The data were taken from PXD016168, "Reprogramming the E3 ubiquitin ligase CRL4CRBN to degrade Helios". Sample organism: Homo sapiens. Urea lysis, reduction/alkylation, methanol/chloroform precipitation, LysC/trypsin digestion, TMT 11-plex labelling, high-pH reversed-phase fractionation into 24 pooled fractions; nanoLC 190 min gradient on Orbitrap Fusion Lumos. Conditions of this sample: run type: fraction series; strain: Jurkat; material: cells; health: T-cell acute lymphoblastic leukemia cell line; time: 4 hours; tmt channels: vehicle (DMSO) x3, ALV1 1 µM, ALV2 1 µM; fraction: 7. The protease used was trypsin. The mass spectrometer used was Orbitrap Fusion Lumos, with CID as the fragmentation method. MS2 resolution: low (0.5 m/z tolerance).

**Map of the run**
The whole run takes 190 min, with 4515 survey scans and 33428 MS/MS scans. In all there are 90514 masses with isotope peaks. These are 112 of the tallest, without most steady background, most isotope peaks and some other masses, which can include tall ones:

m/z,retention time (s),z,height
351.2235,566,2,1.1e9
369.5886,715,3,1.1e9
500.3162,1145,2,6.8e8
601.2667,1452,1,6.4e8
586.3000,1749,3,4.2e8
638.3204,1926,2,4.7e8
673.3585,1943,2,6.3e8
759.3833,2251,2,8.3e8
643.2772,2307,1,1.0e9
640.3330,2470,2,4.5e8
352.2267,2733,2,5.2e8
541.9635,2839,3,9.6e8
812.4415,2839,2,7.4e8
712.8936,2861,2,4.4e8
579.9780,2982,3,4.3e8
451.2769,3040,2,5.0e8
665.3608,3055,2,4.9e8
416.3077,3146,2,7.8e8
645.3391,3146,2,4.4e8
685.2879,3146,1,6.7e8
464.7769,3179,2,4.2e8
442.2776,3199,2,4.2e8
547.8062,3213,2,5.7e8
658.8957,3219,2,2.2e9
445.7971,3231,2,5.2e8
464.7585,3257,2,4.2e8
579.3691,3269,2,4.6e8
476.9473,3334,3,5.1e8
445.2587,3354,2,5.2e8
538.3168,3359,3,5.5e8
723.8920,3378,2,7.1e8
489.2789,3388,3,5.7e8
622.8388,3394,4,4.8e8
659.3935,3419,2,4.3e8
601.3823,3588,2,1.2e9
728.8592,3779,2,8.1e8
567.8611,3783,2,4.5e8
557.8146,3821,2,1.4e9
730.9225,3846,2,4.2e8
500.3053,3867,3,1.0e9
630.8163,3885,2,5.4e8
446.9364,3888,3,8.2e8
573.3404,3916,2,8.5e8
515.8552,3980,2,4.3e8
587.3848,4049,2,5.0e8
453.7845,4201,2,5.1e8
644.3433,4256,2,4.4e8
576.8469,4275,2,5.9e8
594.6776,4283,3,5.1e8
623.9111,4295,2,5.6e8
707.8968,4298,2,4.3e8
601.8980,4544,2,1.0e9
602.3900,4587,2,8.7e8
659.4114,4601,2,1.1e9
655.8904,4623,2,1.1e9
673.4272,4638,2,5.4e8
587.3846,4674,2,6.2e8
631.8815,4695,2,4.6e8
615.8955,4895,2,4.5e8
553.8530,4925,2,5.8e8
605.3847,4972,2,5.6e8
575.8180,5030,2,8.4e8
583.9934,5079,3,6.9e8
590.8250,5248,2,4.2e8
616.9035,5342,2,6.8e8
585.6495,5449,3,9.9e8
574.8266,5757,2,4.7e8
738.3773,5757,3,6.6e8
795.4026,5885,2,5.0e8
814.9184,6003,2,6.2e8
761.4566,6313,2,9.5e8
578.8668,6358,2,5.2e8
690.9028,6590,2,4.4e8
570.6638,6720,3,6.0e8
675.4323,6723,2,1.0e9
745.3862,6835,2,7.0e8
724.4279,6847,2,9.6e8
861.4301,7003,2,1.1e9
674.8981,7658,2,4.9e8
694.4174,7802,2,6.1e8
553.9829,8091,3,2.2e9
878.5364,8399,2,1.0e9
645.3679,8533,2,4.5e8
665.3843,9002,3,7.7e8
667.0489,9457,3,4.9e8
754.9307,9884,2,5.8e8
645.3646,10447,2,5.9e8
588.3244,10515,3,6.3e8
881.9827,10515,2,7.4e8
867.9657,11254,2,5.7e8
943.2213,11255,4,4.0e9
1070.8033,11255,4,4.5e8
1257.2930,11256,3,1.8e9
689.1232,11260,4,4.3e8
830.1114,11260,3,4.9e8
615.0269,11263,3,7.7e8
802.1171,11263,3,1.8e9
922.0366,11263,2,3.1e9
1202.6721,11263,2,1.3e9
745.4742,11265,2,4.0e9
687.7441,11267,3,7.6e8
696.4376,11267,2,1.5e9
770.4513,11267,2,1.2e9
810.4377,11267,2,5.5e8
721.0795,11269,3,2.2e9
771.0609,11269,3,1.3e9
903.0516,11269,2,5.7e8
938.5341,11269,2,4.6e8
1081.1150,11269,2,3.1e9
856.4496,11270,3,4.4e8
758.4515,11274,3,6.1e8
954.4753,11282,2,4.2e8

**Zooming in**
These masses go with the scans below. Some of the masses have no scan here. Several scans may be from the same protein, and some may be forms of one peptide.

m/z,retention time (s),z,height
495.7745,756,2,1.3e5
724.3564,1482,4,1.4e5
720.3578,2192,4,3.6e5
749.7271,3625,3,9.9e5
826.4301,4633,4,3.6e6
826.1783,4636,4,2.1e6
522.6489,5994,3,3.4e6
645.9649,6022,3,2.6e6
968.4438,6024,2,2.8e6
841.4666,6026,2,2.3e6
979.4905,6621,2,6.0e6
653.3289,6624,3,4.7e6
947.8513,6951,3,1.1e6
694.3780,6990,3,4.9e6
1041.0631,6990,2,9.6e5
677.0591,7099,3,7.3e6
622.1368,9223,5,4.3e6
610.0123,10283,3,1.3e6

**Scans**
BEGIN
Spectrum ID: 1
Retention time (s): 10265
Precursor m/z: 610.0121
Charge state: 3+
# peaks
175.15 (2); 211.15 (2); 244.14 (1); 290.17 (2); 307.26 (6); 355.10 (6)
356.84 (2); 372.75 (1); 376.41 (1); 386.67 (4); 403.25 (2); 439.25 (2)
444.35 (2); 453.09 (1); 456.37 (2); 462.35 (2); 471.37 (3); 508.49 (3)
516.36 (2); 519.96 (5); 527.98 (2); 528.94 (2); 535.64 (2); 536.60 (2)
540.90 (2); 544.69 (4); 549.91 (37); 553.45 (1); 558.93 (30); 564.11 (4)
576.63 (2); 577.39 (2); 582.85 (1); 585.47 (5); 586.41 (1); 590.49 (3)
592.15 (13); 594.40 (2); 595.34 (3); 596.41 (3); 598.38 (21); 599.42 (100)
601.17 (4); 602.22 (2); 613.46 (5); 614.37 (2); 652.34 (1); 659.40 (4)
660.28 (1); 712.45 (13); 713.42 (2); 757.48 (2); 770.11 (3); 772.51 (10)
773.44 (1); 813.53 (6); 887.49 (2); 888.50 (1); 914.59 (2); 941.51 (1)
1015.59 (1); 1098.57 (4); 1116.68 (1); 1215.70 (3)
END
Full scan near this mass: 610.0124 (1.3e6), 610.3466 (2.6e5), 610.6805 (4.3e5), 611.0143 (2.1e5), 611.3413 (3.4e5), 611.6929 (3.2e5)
Putative IDs: {"[TMT6plex]-IQMGIDQTVPLLDR": "99%"}
Protein: BLOC-1-related complex subunit 5 (BORCS5, Q969J3)
Ions assigned: 403.25 -> y3, 516.36 -> y4, 613.46 -> y5, 307.26 -> y5^2, 712.45 -> y6, 813.53 -> y7, 528.94 -> y9^2, 659.40 -> b4, 772.51 -> b5, 887.49 -> b6, 1015.59 -> b7, 508.49 -> b7^2, 1116.68 -> b8, 558.93 -> b8^2, 1215.70 -> b9, 770.11 -> b12^2, 595.34 -> y5-18, 596.41 -> y5-17, 519.96 -> y9-18^2, 1098.57 -> b8-18, 549.91 -> b8-18^2, 599.42 -> b9-18^2, 614.37 -> y5+i, 660.28 -> b4+i, 773.44 -> b5+i, 888.50 -> b6+i

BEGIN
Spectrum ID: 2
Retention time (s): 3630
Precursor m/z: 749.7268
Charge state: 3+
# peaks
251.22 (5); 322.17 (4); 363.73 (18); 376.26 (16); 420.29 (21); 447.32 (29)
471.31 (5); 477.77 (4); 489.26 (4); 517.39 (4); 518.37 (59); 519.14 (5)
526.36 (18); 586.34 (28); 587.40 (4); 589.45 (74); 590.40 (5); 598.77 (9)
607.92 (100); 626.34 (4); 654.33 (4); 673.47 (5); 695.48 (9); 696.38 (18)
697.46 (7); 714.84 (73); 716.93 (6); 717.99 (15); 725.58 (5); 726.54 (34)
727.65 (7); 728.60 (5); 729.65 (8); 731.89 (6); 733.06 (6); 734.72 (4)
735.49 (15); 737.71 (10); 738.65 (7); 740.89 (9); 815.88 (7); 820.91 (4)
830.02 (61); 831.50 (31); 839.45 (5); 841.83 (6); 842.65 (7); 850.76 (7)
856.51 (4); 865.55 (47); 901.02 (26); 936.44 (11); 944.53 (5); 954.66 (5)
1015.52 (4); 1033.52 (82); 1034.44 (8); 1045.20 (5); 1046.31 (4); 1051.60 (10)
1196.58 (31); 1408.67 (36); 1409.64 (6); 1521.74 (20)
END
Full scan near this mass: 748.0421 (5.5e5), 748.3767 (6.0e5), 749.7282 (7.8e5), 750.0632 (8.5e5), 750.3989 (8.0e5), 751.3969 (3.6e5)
Putative IDs: {"[TMT6plex]-IQN[Deamidated]SSGTDYPDIHAAAK[TMT6plex]": "95%"}
Protein: Kinetochore-associated protein 1 (KNTC1, P50748)
Ions assigned: 376.26 -> y1, 447.32 -> y2, 518.37 -> y3, 589.45 -> y4, 726.54 -> y5, 363.73 -> y5^2, 839.45 -> y6, 420.29 -> y6^2, 954.66 -> y7, 1051.60 -> y8, 526.36 -> y8^2, 607.92 -> y9^2, 831.50 -> y14^2, 471.31 -> b2, 586.34 -> b3, 673.47 -> b4, 1033.52 -> b8, 1196.58 -> b9, 598.77 -> b9^2, 1408.67 -> b11, 1521.74 -> b12, 830.02 -> b13^2, 865.55 -> b14^2, 901.02 -> b15^2, 936.44 -> b16^2, 735.49 -> y12-18^2, 1015.52 -> b8-18, 820.91 -> b13-18^2, 856.51 -> b14-18^2, 587.40 -> b3+i, 590.40 -> y4+i, 727.65 -> y5+i, 1034.44 -> b8+i, 1409.64 -> b11+i

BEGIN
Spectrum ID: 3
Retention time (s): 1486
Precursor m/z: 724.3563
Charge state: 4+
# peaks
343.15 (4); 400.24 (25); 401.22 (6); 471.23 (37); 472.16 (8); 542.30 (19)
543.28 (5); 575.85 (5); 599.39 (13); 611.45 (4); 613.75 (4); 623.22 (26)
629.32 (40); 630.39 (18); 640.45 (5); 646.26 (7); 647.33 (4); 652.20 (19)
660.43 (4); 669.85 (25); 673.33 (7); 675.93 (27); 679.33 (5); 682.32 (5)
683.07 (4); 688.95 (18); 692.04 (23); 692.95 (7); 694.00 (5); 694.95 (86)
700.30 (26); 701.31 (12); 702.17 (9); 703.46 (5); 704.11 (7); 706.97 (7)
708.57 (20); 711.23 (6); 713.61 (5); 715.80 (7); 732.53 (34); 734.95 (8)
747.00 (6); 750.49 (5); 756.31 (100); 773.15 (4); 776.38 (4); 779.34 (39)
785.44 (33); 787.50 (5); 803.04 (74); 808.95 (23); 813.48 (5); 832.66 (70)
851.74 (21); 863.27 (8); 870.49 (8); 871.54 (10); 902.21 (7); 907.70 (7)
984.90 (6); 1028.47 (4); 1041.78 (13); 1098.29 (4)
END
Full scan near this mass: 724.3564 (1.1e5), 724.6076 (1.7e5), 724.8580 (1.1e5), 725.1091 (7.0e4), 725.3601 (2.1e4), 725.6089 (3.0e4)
Putative IDs: {"[TMT6plex]-QSSDSELM[Oxidation]AQQHHAASAGLASAAGPAR": "99%"}
Protein: SH3 and multiple ankyrin repeat domains protein 3 (SHANK3, Q9BYB0)
Ions assigned: 343.15 -> y3, 400.24 -> y4, 471.23 -> y5, 542.30 -> y6, 629.32 -> y7, 700.30 -> y8, 813.48 -> y9, 870.49 -> y10, 1028.47 -> y12, 599.39 -> b14^3, 623.22 -> b15^3, 652.20 -> b16^3, 675.93 -> b17^3, 1041.78 -> b18^2, 694.95 -> b18^3, 732.53 -> b19^3, 756.31 -> b20^3, 808.95 -> b22^3, 832.66 -> b23^3, 851.74 -> b24^3, 682.32 -> y8-18, 785.44 -> b21^3 or b12-18^2, 863.27 -> b6 or b13^2, 401.22 -> y4+i, 472.16 -> y5+i, 543.28 -> y6+i, 630.39 -> y7+i, 701.31 -> y8+i

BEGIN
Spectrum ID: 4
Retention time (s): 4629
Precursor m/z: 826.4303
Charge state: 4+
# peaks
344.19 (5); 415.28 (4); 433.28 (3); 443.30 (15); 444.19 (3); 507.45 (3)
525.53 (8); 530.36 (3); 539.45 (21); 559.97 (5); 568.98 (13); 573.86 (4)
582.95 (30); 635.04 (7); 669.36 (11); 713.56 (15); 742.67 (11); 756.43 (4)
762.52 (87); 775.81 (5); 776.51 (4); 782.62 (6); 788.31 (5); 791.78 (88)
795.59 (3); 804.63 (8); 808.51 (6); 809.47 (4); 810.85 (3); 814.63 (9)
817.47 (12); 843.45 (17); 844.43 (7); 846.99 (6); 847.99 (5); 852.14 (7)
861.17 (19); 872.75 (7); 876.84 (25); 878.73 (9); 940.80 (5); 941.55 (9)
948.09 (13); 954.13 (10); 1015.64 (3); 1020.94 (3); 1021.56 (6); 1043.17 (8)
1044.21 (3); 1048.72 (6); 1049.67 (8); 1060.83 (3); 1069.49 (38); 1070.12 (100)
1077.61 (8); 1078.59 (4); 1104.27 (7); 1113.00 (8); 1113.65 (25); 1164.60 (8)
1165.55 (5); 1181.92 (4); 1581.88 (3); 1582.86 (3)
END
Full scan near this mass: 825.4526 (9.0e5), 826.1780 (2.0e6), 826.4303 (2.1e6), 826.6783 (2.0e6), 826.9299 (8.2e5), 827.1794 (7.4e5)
Putative IDs: {"[TMT6plex]-NVPESSPHSPC[Carbamidomethyl]EGLPSEAALTPRPEGK[TMT6plex] at M+1": "99%"}
Protein: Zinc finger SWIM domain-containing protein 8 (ZSWIM8, A7E2V4)
Ions assigned: 433.28 -> y2, 507.45 -> y7^2, 635.04 -> y10^2, 1581.88 -> y13, 791.78 -> y13^2, 876.84 -> y15^2, 1020.94 -> y17^2, 1069.49 -> y18^2, 713.56 -> y18^3, 1113.00 -> y19^2, 742.67 -> y19^3, 1181.92 -> y20^2, 788.31 -> y20^3, 878.73 -> y23^3, 954.13 -> y25^3, 344.19 -> b1, 443.30 -> b2, 669.36 -> b4, 756.43 -> b5, 843.45 -> b6, 1077.61 -> b8, 539.45 -> b8^2, 1164.60 -> b9, 582.95 -> b9^2, 804.63 -> b13^2, 861.17 -> b14^2, 814.63 -> y21-18^3, 948.09 -> y25-18^3, 1049.67 -> a8, 444.19 -> b2+i, 844.43 -> b6+i, 1078.59 -> b8+i, 1165.55 -> b9+i, 1582.86 -> y13+i

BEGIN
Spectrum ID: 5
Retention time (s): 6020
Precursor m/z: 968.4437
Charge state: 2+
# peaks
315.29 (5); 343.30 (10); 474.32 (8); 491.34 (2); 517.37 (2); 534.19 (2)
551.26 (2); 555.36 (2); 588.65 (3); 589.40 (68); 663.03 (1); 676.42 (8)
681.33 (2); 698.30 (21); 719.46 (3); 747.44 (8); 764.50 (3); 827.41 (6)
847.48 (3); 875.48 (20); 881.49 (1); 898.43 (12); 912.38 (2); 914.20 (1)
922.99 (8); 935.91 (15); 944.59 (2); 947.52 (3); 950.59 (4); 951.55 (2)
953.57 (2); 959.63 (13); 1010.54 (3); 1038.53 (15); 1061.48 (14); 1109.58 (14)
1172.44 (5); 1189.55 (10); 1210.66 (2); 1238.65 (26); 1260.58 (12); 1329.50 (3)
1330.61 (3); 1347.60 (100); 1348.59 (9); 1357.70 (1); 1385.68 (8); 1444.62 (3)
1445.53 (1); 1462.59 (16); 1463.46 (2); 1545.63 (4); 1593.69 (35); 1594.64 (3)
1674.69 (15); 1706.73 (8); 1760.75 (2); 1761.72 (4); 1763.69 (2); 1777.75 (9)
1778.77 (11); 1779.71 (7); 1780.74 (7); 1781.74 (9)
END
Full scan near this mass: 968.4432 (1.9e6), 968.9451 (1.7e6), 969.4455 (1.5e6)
Putative IDs: {"[TMT6plex]-IMDSAQYAEFC[Carbamidomethyl]ESR": "99%"}
Protein: Transcription initiation protein SPT3 homolog (SUPT3H, O75486)
Ions assigned: 551.26 -> y4, 698.30 -> y5, 827.41 -> y6, 898.43 -> y7, 1061.48 -> y8, 1189.55 -> y9, 1260.58 -> y10, 1347.60 -> y11, 1462.59 -> y12, 1593.69 -> y13, 343.30 -> b1, 474.32 -> b2, 589.40 -> b3, 676.42 -> b4, 747.44 -> b5, 875.48 -> b6, 1038.53 -> b7, 1109.58 -> b8, 1238.65 -> b9, 1385.68 -> b10, 1545.63 -> b11, 1674.69 -> b12, 1761.72 -> b13, 534.19 -> y4-17, 681.33 -> y5-17, 1172.44 -> y9-17, 1329.50 -> y11-18, 1444.62 -> y12-18, 315.29 -> a1, 719.46 -> a5, 847.48 -> a6, 1010.54 -> a7, 959.63 -> parent-18^2, 1348.59 -> y11+i, 1463.46 -> y12+i, 1594.64 -> y13+i

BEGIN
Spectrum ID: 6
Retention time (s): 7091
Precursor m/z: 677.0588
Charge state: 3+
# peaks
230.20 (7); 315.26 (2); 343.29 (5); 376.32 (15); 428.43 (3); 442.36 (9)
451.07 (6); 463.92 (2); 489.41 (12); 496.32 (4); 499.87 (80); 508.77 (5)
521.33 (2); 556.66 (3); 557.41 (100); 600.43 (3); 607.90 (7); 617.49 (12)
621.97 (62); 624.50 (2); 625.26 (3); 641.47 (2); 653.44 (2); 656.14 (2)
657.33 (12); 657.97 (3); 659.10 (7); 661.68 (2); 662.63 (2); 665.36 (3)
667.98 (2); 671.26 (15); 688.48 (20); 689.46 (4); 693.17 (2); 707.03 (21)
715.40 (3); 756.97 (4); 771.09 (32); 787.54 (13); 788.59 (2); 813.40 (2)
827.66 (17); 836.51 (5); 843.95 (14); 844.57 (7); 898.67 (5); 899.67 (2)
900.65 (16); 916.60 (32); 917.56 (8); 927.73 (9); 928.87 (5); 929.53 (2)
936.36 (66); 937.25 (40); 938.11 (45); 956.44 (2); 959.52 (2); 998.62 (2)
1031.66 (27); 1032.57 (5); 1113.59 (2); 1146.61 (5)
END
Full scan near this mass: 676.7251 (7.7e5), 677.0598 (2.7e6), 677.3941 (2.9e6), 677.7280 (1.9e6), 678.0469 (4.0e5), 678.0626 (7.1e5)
Putative IDs: {"[TMT6plex]-EHLTASMSRVALQK[TMT6plex]": "60%"}
Protein: Spermatogenesis-associated protein 2 (SPATA2, Q9UM82), if the peptide is right
Ions assigned: 376.32 -> y1, 617.49 -> y3, 688.48 -> y4, 787.54 -> y5, 496.32 -> b2, 621.97 -> b9^2, 707.03 -> b11^2, 827.66 -> b13^2, 600.43 -> y3-17, 689.46 -> y4+i, 788.59 -> y5+i

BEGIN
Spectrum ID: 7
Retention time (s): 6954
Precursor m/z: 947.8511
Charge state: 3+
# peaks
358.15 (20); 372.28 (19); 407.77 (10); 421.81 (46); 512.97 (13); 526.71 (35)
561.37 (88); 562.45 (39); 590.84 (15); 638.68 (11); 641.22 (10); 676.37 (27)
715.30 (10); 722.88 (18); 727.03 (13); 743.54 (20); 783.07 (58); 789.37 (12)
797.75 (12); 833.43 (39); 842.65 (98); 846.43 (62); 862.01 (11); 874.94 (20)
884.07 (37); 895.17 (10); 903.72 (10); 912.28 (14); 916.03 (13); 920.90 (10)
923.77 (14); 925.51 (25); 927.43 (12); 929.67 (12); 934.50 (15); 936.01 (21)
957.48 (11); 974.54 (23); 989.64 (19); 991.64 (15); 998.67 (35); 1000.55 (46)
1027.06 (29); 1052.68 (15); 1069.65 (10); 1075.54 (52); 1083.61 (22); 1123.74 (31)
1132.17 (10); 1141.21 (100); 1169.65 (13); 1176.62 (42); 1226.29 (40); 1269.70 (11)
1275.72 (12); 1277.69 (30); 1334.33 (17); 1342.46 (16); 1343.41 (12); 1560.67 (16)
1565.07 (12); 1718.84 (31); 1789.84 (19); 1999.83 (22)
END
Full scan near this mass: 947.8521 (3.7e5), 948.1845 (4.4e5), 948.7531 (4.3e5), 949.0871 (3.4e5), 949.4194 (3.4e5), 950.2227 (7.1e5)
Putative IDs: none found

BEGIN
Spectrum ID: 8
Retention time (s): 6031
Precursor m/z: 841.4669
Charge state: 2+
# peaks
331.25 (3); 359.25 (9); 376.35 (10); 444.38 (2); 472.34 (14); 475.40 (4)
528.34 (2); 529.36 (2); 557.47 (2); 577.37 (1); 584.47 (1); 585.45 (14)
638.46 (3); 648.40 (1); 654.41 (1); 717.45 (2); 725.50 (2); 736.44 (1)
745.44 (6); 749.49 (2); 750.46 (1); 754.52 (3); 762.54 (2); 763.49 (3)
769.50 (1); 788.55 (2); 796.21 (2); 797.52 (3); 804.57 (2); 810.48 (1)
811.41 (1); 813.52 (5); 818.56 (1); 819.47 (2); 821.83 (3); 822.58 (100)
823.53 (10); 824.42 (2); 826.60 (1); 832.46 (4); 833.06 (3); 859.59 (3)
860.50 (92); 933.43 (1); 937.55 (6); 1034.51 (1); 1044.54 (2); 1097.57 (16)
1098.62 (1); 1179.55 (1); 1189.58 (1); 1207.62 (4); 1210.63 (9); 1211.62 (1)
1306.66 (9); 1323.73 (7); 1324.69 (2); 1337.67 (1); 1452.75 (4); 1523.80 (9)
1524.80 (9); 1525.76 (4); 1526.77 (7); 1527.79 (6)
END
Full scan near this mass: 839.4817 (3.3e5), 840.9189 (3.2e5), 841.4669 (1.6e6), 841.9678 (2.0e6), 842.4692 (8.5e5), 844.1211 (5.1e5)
Putative IDs: {"[TMT6plex]-Q[Deamidated]LIC[Carbamidomethyl]DPSYVK[TMT6plex]": "99%"}
Protein: Rab GDP dissociation inhibitor beta (GDI2, P50395)
Ions assigned: 376.35 -> y1, 475.40 -> y2, 638.46 -> y3, 725.50 -> y4, 822.58 -> y5, 937.55 -> y6, 1097.57 -> y7, 1210.63 -> y8, 1323.73 -> y9, 359.25 -> b1, 472.34 -> b2, 585.45 -> b3, 745.44 -> b4, 860.50 -> b5, 1044.54 -> b7, 1207.62 -> b8, 1306.66 -> b9, 804.57 -> y5-18, 331.25 -> a1, 444.38 -> a2, 557.47 -> a3, 823.53 -> y5+i, 1098.62 -> y7+i, 1211.62 -> y8+i, 1324.69 -> y9+i

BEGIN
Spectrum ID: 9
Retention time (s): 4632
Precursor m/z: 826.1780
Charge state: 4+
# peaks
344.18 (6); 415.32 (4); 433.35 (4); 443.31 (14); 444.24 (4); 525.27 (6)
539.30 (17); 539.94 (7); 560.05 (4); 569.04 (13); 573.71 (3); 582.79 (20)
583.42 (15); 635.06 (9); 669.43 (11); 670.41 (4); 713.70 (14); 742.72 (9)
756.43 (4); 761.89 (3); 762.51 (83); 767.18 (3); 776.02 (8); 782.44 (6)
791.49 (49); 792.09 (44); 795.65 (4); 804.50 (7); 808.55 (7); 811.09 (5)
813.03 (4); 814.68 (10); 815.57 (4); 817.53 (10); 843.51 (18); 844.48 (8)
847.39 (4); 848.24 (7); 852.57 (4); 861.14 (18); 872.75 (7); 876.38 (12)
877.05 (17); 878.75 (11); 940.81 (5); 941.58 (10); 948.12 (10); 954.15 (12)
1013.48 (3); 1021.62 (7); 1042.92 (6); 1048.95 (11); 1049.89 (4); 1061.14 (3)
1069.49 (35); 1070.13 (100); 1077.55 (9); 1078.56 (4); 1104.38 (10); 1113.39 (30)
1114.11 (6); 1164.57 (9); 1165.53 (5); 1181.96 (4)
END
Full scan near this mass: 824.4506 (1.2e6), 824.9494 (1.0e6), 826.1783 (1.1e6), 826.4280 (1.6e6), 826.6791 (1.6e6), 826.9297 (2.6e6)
Putative IDs: {"[TMT6plex]-NVPESSPHSPC[Carbamidomethyl]EGLPSEAALTPRPEGK[TMT6plex]": "99%"}
Protein: Zinc finger SWIM domain-containing protein 8 (ZSWIM8, A7E2V4)
Ions assigned: 433.35 -> y2, 1013.48 -> y7, 635.06 -> y10^2, 791.49 -> y13^2, 848.24 -> y14^2, 1069.49 -> y18^2, 713.70 -> y18^3, 1113.39 -> y19^2, 878.75 -> y23^3, 954.15 -> y25^3, 344.18 -> b1, 443.31 -> b2, 669.43 -> b4, 756.43 -> b5, 843.51 -> b6, 1077.55 -> b8, 539.30 -> b8^2, 1164.57 -> b9, 582.79 -> b9^2, 776.02 -> b12^2, 804.50 -> b13^2, 861.14 -> b14^2, 444.24 -> b2+i, 670.41 -> b4+i, 844.48 -> b6+i, 1078.56 -> b8+i, 1165.53 -> b9+i

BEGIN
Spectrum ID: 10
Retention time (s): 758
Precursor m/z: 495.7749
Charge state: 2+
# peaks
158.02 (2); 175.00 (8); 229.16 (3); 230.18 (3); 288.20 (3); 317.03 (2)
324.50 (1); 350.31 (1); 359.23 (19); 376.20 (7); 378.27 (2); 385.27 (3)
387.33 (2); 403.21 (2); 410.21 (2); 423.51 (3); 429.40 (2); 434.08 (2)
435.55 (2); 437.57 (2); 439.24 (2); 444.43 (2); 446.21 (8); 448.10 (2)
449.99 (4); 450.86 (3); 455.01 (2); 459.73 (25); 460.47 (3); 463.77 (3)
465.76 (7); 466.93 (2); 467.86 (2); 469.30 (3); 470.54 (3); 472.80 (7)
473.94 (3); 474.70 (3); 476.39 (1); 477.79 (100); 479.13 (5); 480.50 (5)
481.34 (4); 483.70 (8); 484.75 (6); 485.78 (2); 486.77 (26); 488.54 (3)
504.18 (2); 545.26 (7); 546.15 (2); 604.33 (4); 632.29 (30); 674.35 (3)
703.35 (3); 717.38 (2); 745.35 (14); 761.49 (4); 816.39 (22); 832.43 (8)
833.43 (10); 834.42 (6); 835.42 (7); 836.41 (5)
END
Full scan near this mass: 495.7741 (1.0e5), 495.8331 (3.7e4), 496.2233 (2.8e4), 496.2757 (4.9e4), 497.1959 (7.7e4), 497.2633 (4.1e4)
Putative IDs: {"[TMT6plex]-SEGEIAR": "85%"}
Protein: Rab GDP dissociation inhibitor beta (GDI2, P50395)
Ions assigned: 175.00 -> y1, 359.23 -> y3, 545.26 -> y5, 674.35 -> y6, 446.21 -> b2, 632.29 -> b4, 745.35 -> b5, 816.39 -> b6, 229.16 -> y2-17, 604.33 -> a4, 717.38 -> a5, 486.77 -> parent-18^2, 546.15 -> y5+i

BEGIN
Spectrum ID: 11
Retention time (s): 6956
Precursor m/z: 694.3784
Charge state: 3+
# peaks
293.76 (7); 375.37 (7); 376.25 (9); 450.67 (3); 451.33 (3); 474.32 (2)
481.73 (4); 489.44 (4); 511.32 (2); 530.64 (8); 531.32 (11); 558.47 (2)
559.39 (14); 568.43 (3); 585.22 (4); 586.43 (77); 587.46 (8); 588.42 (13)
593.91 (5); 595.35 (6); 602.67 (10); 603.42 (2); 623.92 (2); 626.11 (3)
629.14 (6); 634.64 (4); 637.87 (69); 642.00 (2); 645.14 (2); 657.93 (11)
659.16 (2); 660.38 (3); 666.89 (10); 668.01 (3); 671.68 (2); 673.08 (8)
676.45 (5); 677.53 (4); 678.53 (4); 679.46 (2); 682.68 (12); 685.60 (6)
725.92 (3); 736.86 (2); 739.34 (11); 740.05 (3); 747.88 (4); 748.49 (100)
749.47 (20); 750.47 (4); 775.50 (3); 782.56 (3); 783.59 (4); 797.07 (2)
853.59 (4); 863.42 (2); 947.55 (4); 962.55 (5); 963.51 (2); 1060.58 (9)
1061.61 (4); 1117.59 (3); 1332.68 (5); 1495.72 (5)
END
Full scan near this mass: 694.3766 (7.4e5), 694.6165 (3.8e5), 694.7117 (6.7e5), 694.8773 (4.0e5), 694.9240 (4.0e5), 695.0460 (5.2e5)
Putative IDs: {"[TMT6plex]-ETSIDDGLGSQYPLK[TMT6plex]": "99%"}
Protein: Nuclear factor of activated T-cells, cytoplasmic 3 (NFATC3, Q12968)
Ions assigned: 376.25 -> y1, 489.44 -> y2, 586.43 -> y3, 293.76 -> y3^2, 375.37 -> y4^2, 511.32 -> y7^2, 660.38 -> b4, 775.50 -> b5, 1060.58 -> b8, 1117.59 -> b9, 559.39 -> b9^2, 602.67 -> b10^2, 1332.68 -> b11, 666.89 -> b11^2, 1495.72 -> b12, 748.49 -> b12^2, 797.07 -> b13^2, 657.93 -> b11-18^2, 739.34 -> b12-18^2, 587.46 -> y3+i, 1061.61 -> b8+i

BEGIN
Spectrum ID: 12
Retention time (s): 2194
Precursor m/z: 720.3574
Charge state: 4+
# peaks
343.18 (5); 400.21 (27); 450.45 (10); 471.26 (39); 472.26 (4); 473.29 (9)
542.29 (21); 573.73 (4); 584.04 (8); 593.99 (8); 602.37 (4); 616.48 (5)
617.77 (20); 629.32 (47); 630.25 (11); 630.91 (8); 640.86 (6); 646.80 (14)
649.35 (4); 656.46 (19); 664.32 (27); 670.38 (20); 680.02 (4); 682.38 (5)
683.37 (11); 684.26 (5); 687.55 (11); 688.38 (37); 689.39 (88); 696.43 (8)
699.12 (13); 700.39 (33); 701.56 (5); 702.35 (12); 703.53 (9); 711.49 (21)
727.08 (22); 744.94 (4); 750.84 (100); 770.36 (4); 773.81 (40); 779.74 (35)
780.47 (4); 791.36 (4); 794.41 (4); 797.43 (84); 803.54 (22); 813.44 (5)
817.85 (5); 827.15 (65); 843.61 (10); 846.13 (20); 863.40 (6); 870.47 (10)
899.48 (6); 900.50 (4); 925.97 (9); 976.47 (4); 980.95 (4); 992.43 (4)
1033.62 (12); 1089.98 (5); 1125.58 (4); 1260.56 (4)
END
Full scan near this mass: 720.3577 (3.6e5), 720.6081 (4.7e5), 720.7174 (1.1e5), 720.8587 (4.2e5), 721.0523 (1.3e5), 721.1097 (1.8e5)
Against scan 3, this peptide measures about 16.00 Da lighter. Recurring here: that scan's y3, y4, y5, y6, y7, y8, y9 and y10. Shifted by that mass, divided by the ion's charge: scan 3's b15^3 to 617.77, b16^3 to 646.80, b17^3 to 670.38, b18^2 to 1033.62, b18^3 to 689.39.
Putative IDs: {"[TMT6plex]-QSSDSELMAQQHHAASAGLASAAGPAR": "99%"}
Protein: SH3 and multiple ankyrin repeat domains protein 3 (SHANK3, Q9BYB0)
Ions assigned: 343.18 -> y3, 400.21 -> y4, 471.26 -> y5, 542.29 -> y6, 629.32 -> y7, 700.39 -> y8, 813.44 -> y9, 870.47 -> y10, 863.40 -> b6, 976.47 -> b7, 925.97 -> b15^2, 617.77 -> b15^3, 646.80 -> b16^3, 670.38 -> b17^3, 1033.62 -> b18^2, 689.39 -> b18^3, 1089.98 -> b19^2, 727.08 -> b19^3, 1125.58 -> b20^2, 750.84 -> b20^3, 779.74 -> b21^3, 803.54 -> b22^3, 827.15 -> b23^3, 682.38 -> y8-18, 683.37 -> y8-17, 846.13 -> b13-18^2 or b24^3, 472.26 -> y5+i, 684.26 -> y8-17+i, 701.56 -> y8+i

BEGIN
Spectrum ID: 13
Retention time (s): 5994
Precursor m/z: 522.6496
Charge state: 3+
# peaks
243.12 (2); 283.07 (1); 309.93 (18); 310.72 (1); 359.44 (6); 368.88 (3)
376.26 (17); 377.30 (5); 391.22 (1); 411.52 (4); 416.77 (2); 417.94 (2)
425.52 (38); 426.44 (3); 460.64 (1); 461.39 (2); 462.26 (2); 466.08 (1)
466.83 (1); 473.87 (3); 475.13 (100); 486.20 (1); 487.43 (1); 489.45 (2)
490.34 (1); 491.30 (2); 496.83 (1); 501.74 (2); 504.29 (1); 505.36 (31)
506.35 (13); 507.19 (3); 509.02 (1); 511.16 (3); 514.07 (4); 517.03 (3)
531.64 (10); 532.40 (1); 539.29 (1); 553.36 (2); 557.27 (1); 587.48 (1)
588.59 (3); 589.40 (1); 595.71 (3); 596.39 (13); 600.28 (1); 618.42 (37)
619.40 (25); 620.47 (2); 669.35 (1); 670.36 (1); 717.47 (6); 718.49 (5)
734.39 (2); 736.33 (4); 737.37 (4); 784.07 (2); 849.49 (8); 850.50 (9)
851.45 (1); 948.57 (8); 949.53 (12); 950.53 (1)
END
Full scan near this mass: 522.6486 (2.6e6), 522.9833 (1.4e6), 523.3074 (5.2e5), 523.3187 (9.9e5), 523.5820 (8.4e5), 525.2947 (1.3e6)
Putative IDs: {"[TMT6plex]-TYQNLVIEK[TMT6plex]": "98%"}
Protein: Kinetochore-associated protein 1 (KNTC1, P50748)
Ions assigned: 376.26 -> y1, 505.36 -> y2, 618.42 -> y3, 309.93 -> y3^2, 717.47 -> y4, 359.44 -> y4^2, 736.33 -> b4, 368.88 -> b4^2, 849.49 -> b5, 425.52 -> b5^2, 948.57 -> b6, 475.13 -> b6^2, 531.64 -> b7^2, 377.30 -> y1+i, 506.35 -> y2+i

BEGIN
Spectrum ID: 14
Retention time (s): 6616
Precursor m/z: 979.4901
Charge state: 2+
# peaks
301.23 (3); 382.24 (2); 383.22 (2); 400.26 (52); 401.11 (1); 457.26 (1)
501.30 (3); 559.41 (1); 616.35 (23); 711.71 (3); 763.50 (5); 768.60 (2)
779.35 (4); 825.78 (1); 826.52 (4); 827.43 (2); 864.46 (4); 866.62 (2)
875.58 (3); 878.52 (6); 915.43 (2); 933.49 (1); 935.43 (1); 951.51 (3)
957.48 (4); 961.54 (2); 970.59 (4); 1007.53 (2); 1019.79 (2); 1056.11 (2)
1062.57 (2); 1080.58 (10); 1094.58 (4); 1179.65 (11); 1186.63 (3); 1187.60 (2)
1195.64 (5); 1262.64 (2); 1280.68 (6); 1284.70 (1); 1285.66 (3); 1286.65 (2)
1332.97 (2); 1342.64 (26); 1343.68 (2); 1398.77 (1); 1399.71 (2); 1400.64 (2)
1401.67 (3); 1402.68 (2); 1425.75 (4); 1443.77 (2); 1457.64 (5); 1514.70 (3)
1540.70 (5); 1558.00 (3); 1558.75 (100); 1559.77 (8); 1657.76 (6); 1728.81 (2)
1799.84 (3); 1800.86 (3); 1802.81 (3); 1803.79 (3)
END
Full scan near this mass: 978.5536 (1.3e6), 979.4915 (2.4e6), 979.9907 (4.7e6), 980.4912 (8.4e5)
Putative IDs: {"[TMT6plex]-AVTDFTSEVTYDPAGR": "99%"}
Protein: Tryptophan--tRNA ligase, mitochondrial (WARS2, Q9UGM6)
Ions assigned: 779.35 -> y7, 878.52 -> y8, 1094.58 -> y10, 1195.64 -> y11, 1342.64 -> y12, 1457.64 -> y13, 1558.75 -> y14, 1657.76 -> y15, 301.23 -> b1, 501.30 -> b3, 616.35 -> b4, 763.50 -> b5, 864.46 -> b6, 951.51 -> b7, 1080.58 -> b8, 1179.65 -> b9, 1280.68 -> b10, 1443.77 -> b11, 933.49 -> b7-18, 1062.57 -> b8-18, 1262.64 -> b10-18, 1425.75 -> b11-18, 400.26 -> y4 or b2, 970.59 -> parent-18^2, 1343.68 -> y12+i, 1559.77 -> y14+i

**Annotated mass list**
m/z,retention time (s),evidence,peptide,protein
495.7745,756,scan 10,[TMT6plex]-SEGEIAR,GDI2
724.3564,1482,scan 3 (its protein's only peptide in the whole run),[TMT6plex]-QSSDSELM[Oxidation]AQQHHAASAGLASAAGPAR,SHANK3 (rests on one peptide)
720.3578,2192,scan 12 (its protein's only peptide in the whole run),[TMT6plex]-QSSDSELMAQQHHAASAGLASAAGPAR,SHANK3 (rests on one peptide)
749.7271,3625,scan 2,[TMT6plex]-IQN[Deamidated]SSGTDYPDIHAAAK[TMT6plex],KNTC1
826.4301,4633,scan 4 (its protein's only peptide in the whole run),[TMT6plex]-NVPESSPHSPC[Carbamidomethyl]EGLPSEAALTPRPEGK[TMT6plex] at M+1,ZSWIM8 (rests on one peptide)
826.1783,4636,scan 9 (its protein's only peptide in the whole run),[TMT6plex]-NVPESSPHSPC[Carbamidomethyl]EGLPSEAALTPRPEGK[TMT6plex],ZSWIM8 (rests on one peptide)
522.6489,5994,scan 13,[TMT6plex]-TYQNLVIEK[TMT6plex],KNTC1
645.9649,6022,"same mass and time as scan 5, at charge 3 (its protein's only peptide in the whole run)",[TMT6plex]-IMDSAQYAEFC[Carbamidomethyl]ESR,SUPT3H (rests on one peptide)
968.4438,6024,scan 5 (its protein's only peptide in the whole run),[TMT6plex]-IMDSAQYAEFC[Carbamidomethyl]ESR,SUPT3H (rests on one peptide)
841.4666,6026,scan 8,[TMT6plex]-Q[Deamidated]LIC[Carbamidomethyl]DPSYVK[TMT6plex],GDI2
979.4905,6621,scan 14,[TMT6plex]-AVTDFTSEVTYDPAGR,WARS2
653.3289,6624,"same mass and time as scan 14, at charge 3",[TMT6plex]-AVTDFTSEVTYDPAGR,WARS2
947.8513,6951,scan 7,unknown,-
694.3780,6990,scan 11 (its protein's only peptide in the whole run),[TMT6plex]-ETSIDDGLGSQYPLK[TMT6plex],NFATC3 (rests on one peptide)
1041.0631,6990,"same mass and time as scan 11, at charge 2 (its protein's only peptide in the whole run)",[TMT6plex]-ETSIDDGLGSQYPLK[TMT6plex],NFATC3 (rests on one peptide)
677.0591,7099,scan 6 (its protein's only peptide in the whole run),[TMT6plex]-EHLTASMSRVALQK[TMT6plex] (uncertain),"SPATA2, if the peptide is right (rests on one peptide)"
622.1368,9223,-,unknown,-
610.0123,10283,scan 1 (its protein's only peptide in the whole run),[TMT6plex]-IQMGIDQTVPLLDR,BORCS5 (rests on one peptide)

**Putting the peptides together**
- Scans 2 and 13: 2 peptides of Kinetochore-associated protein 1 (KNTC1, P50748). These scans cover residues 135-143 and 1786-1802 of its 2209 residues.
- Scans 8 and 10: 2 peptides of Rab GDP dissociation inhibitor beta (GDI2, P50395). These scans cover residues 270-276 and 279-288 of its 445 residues.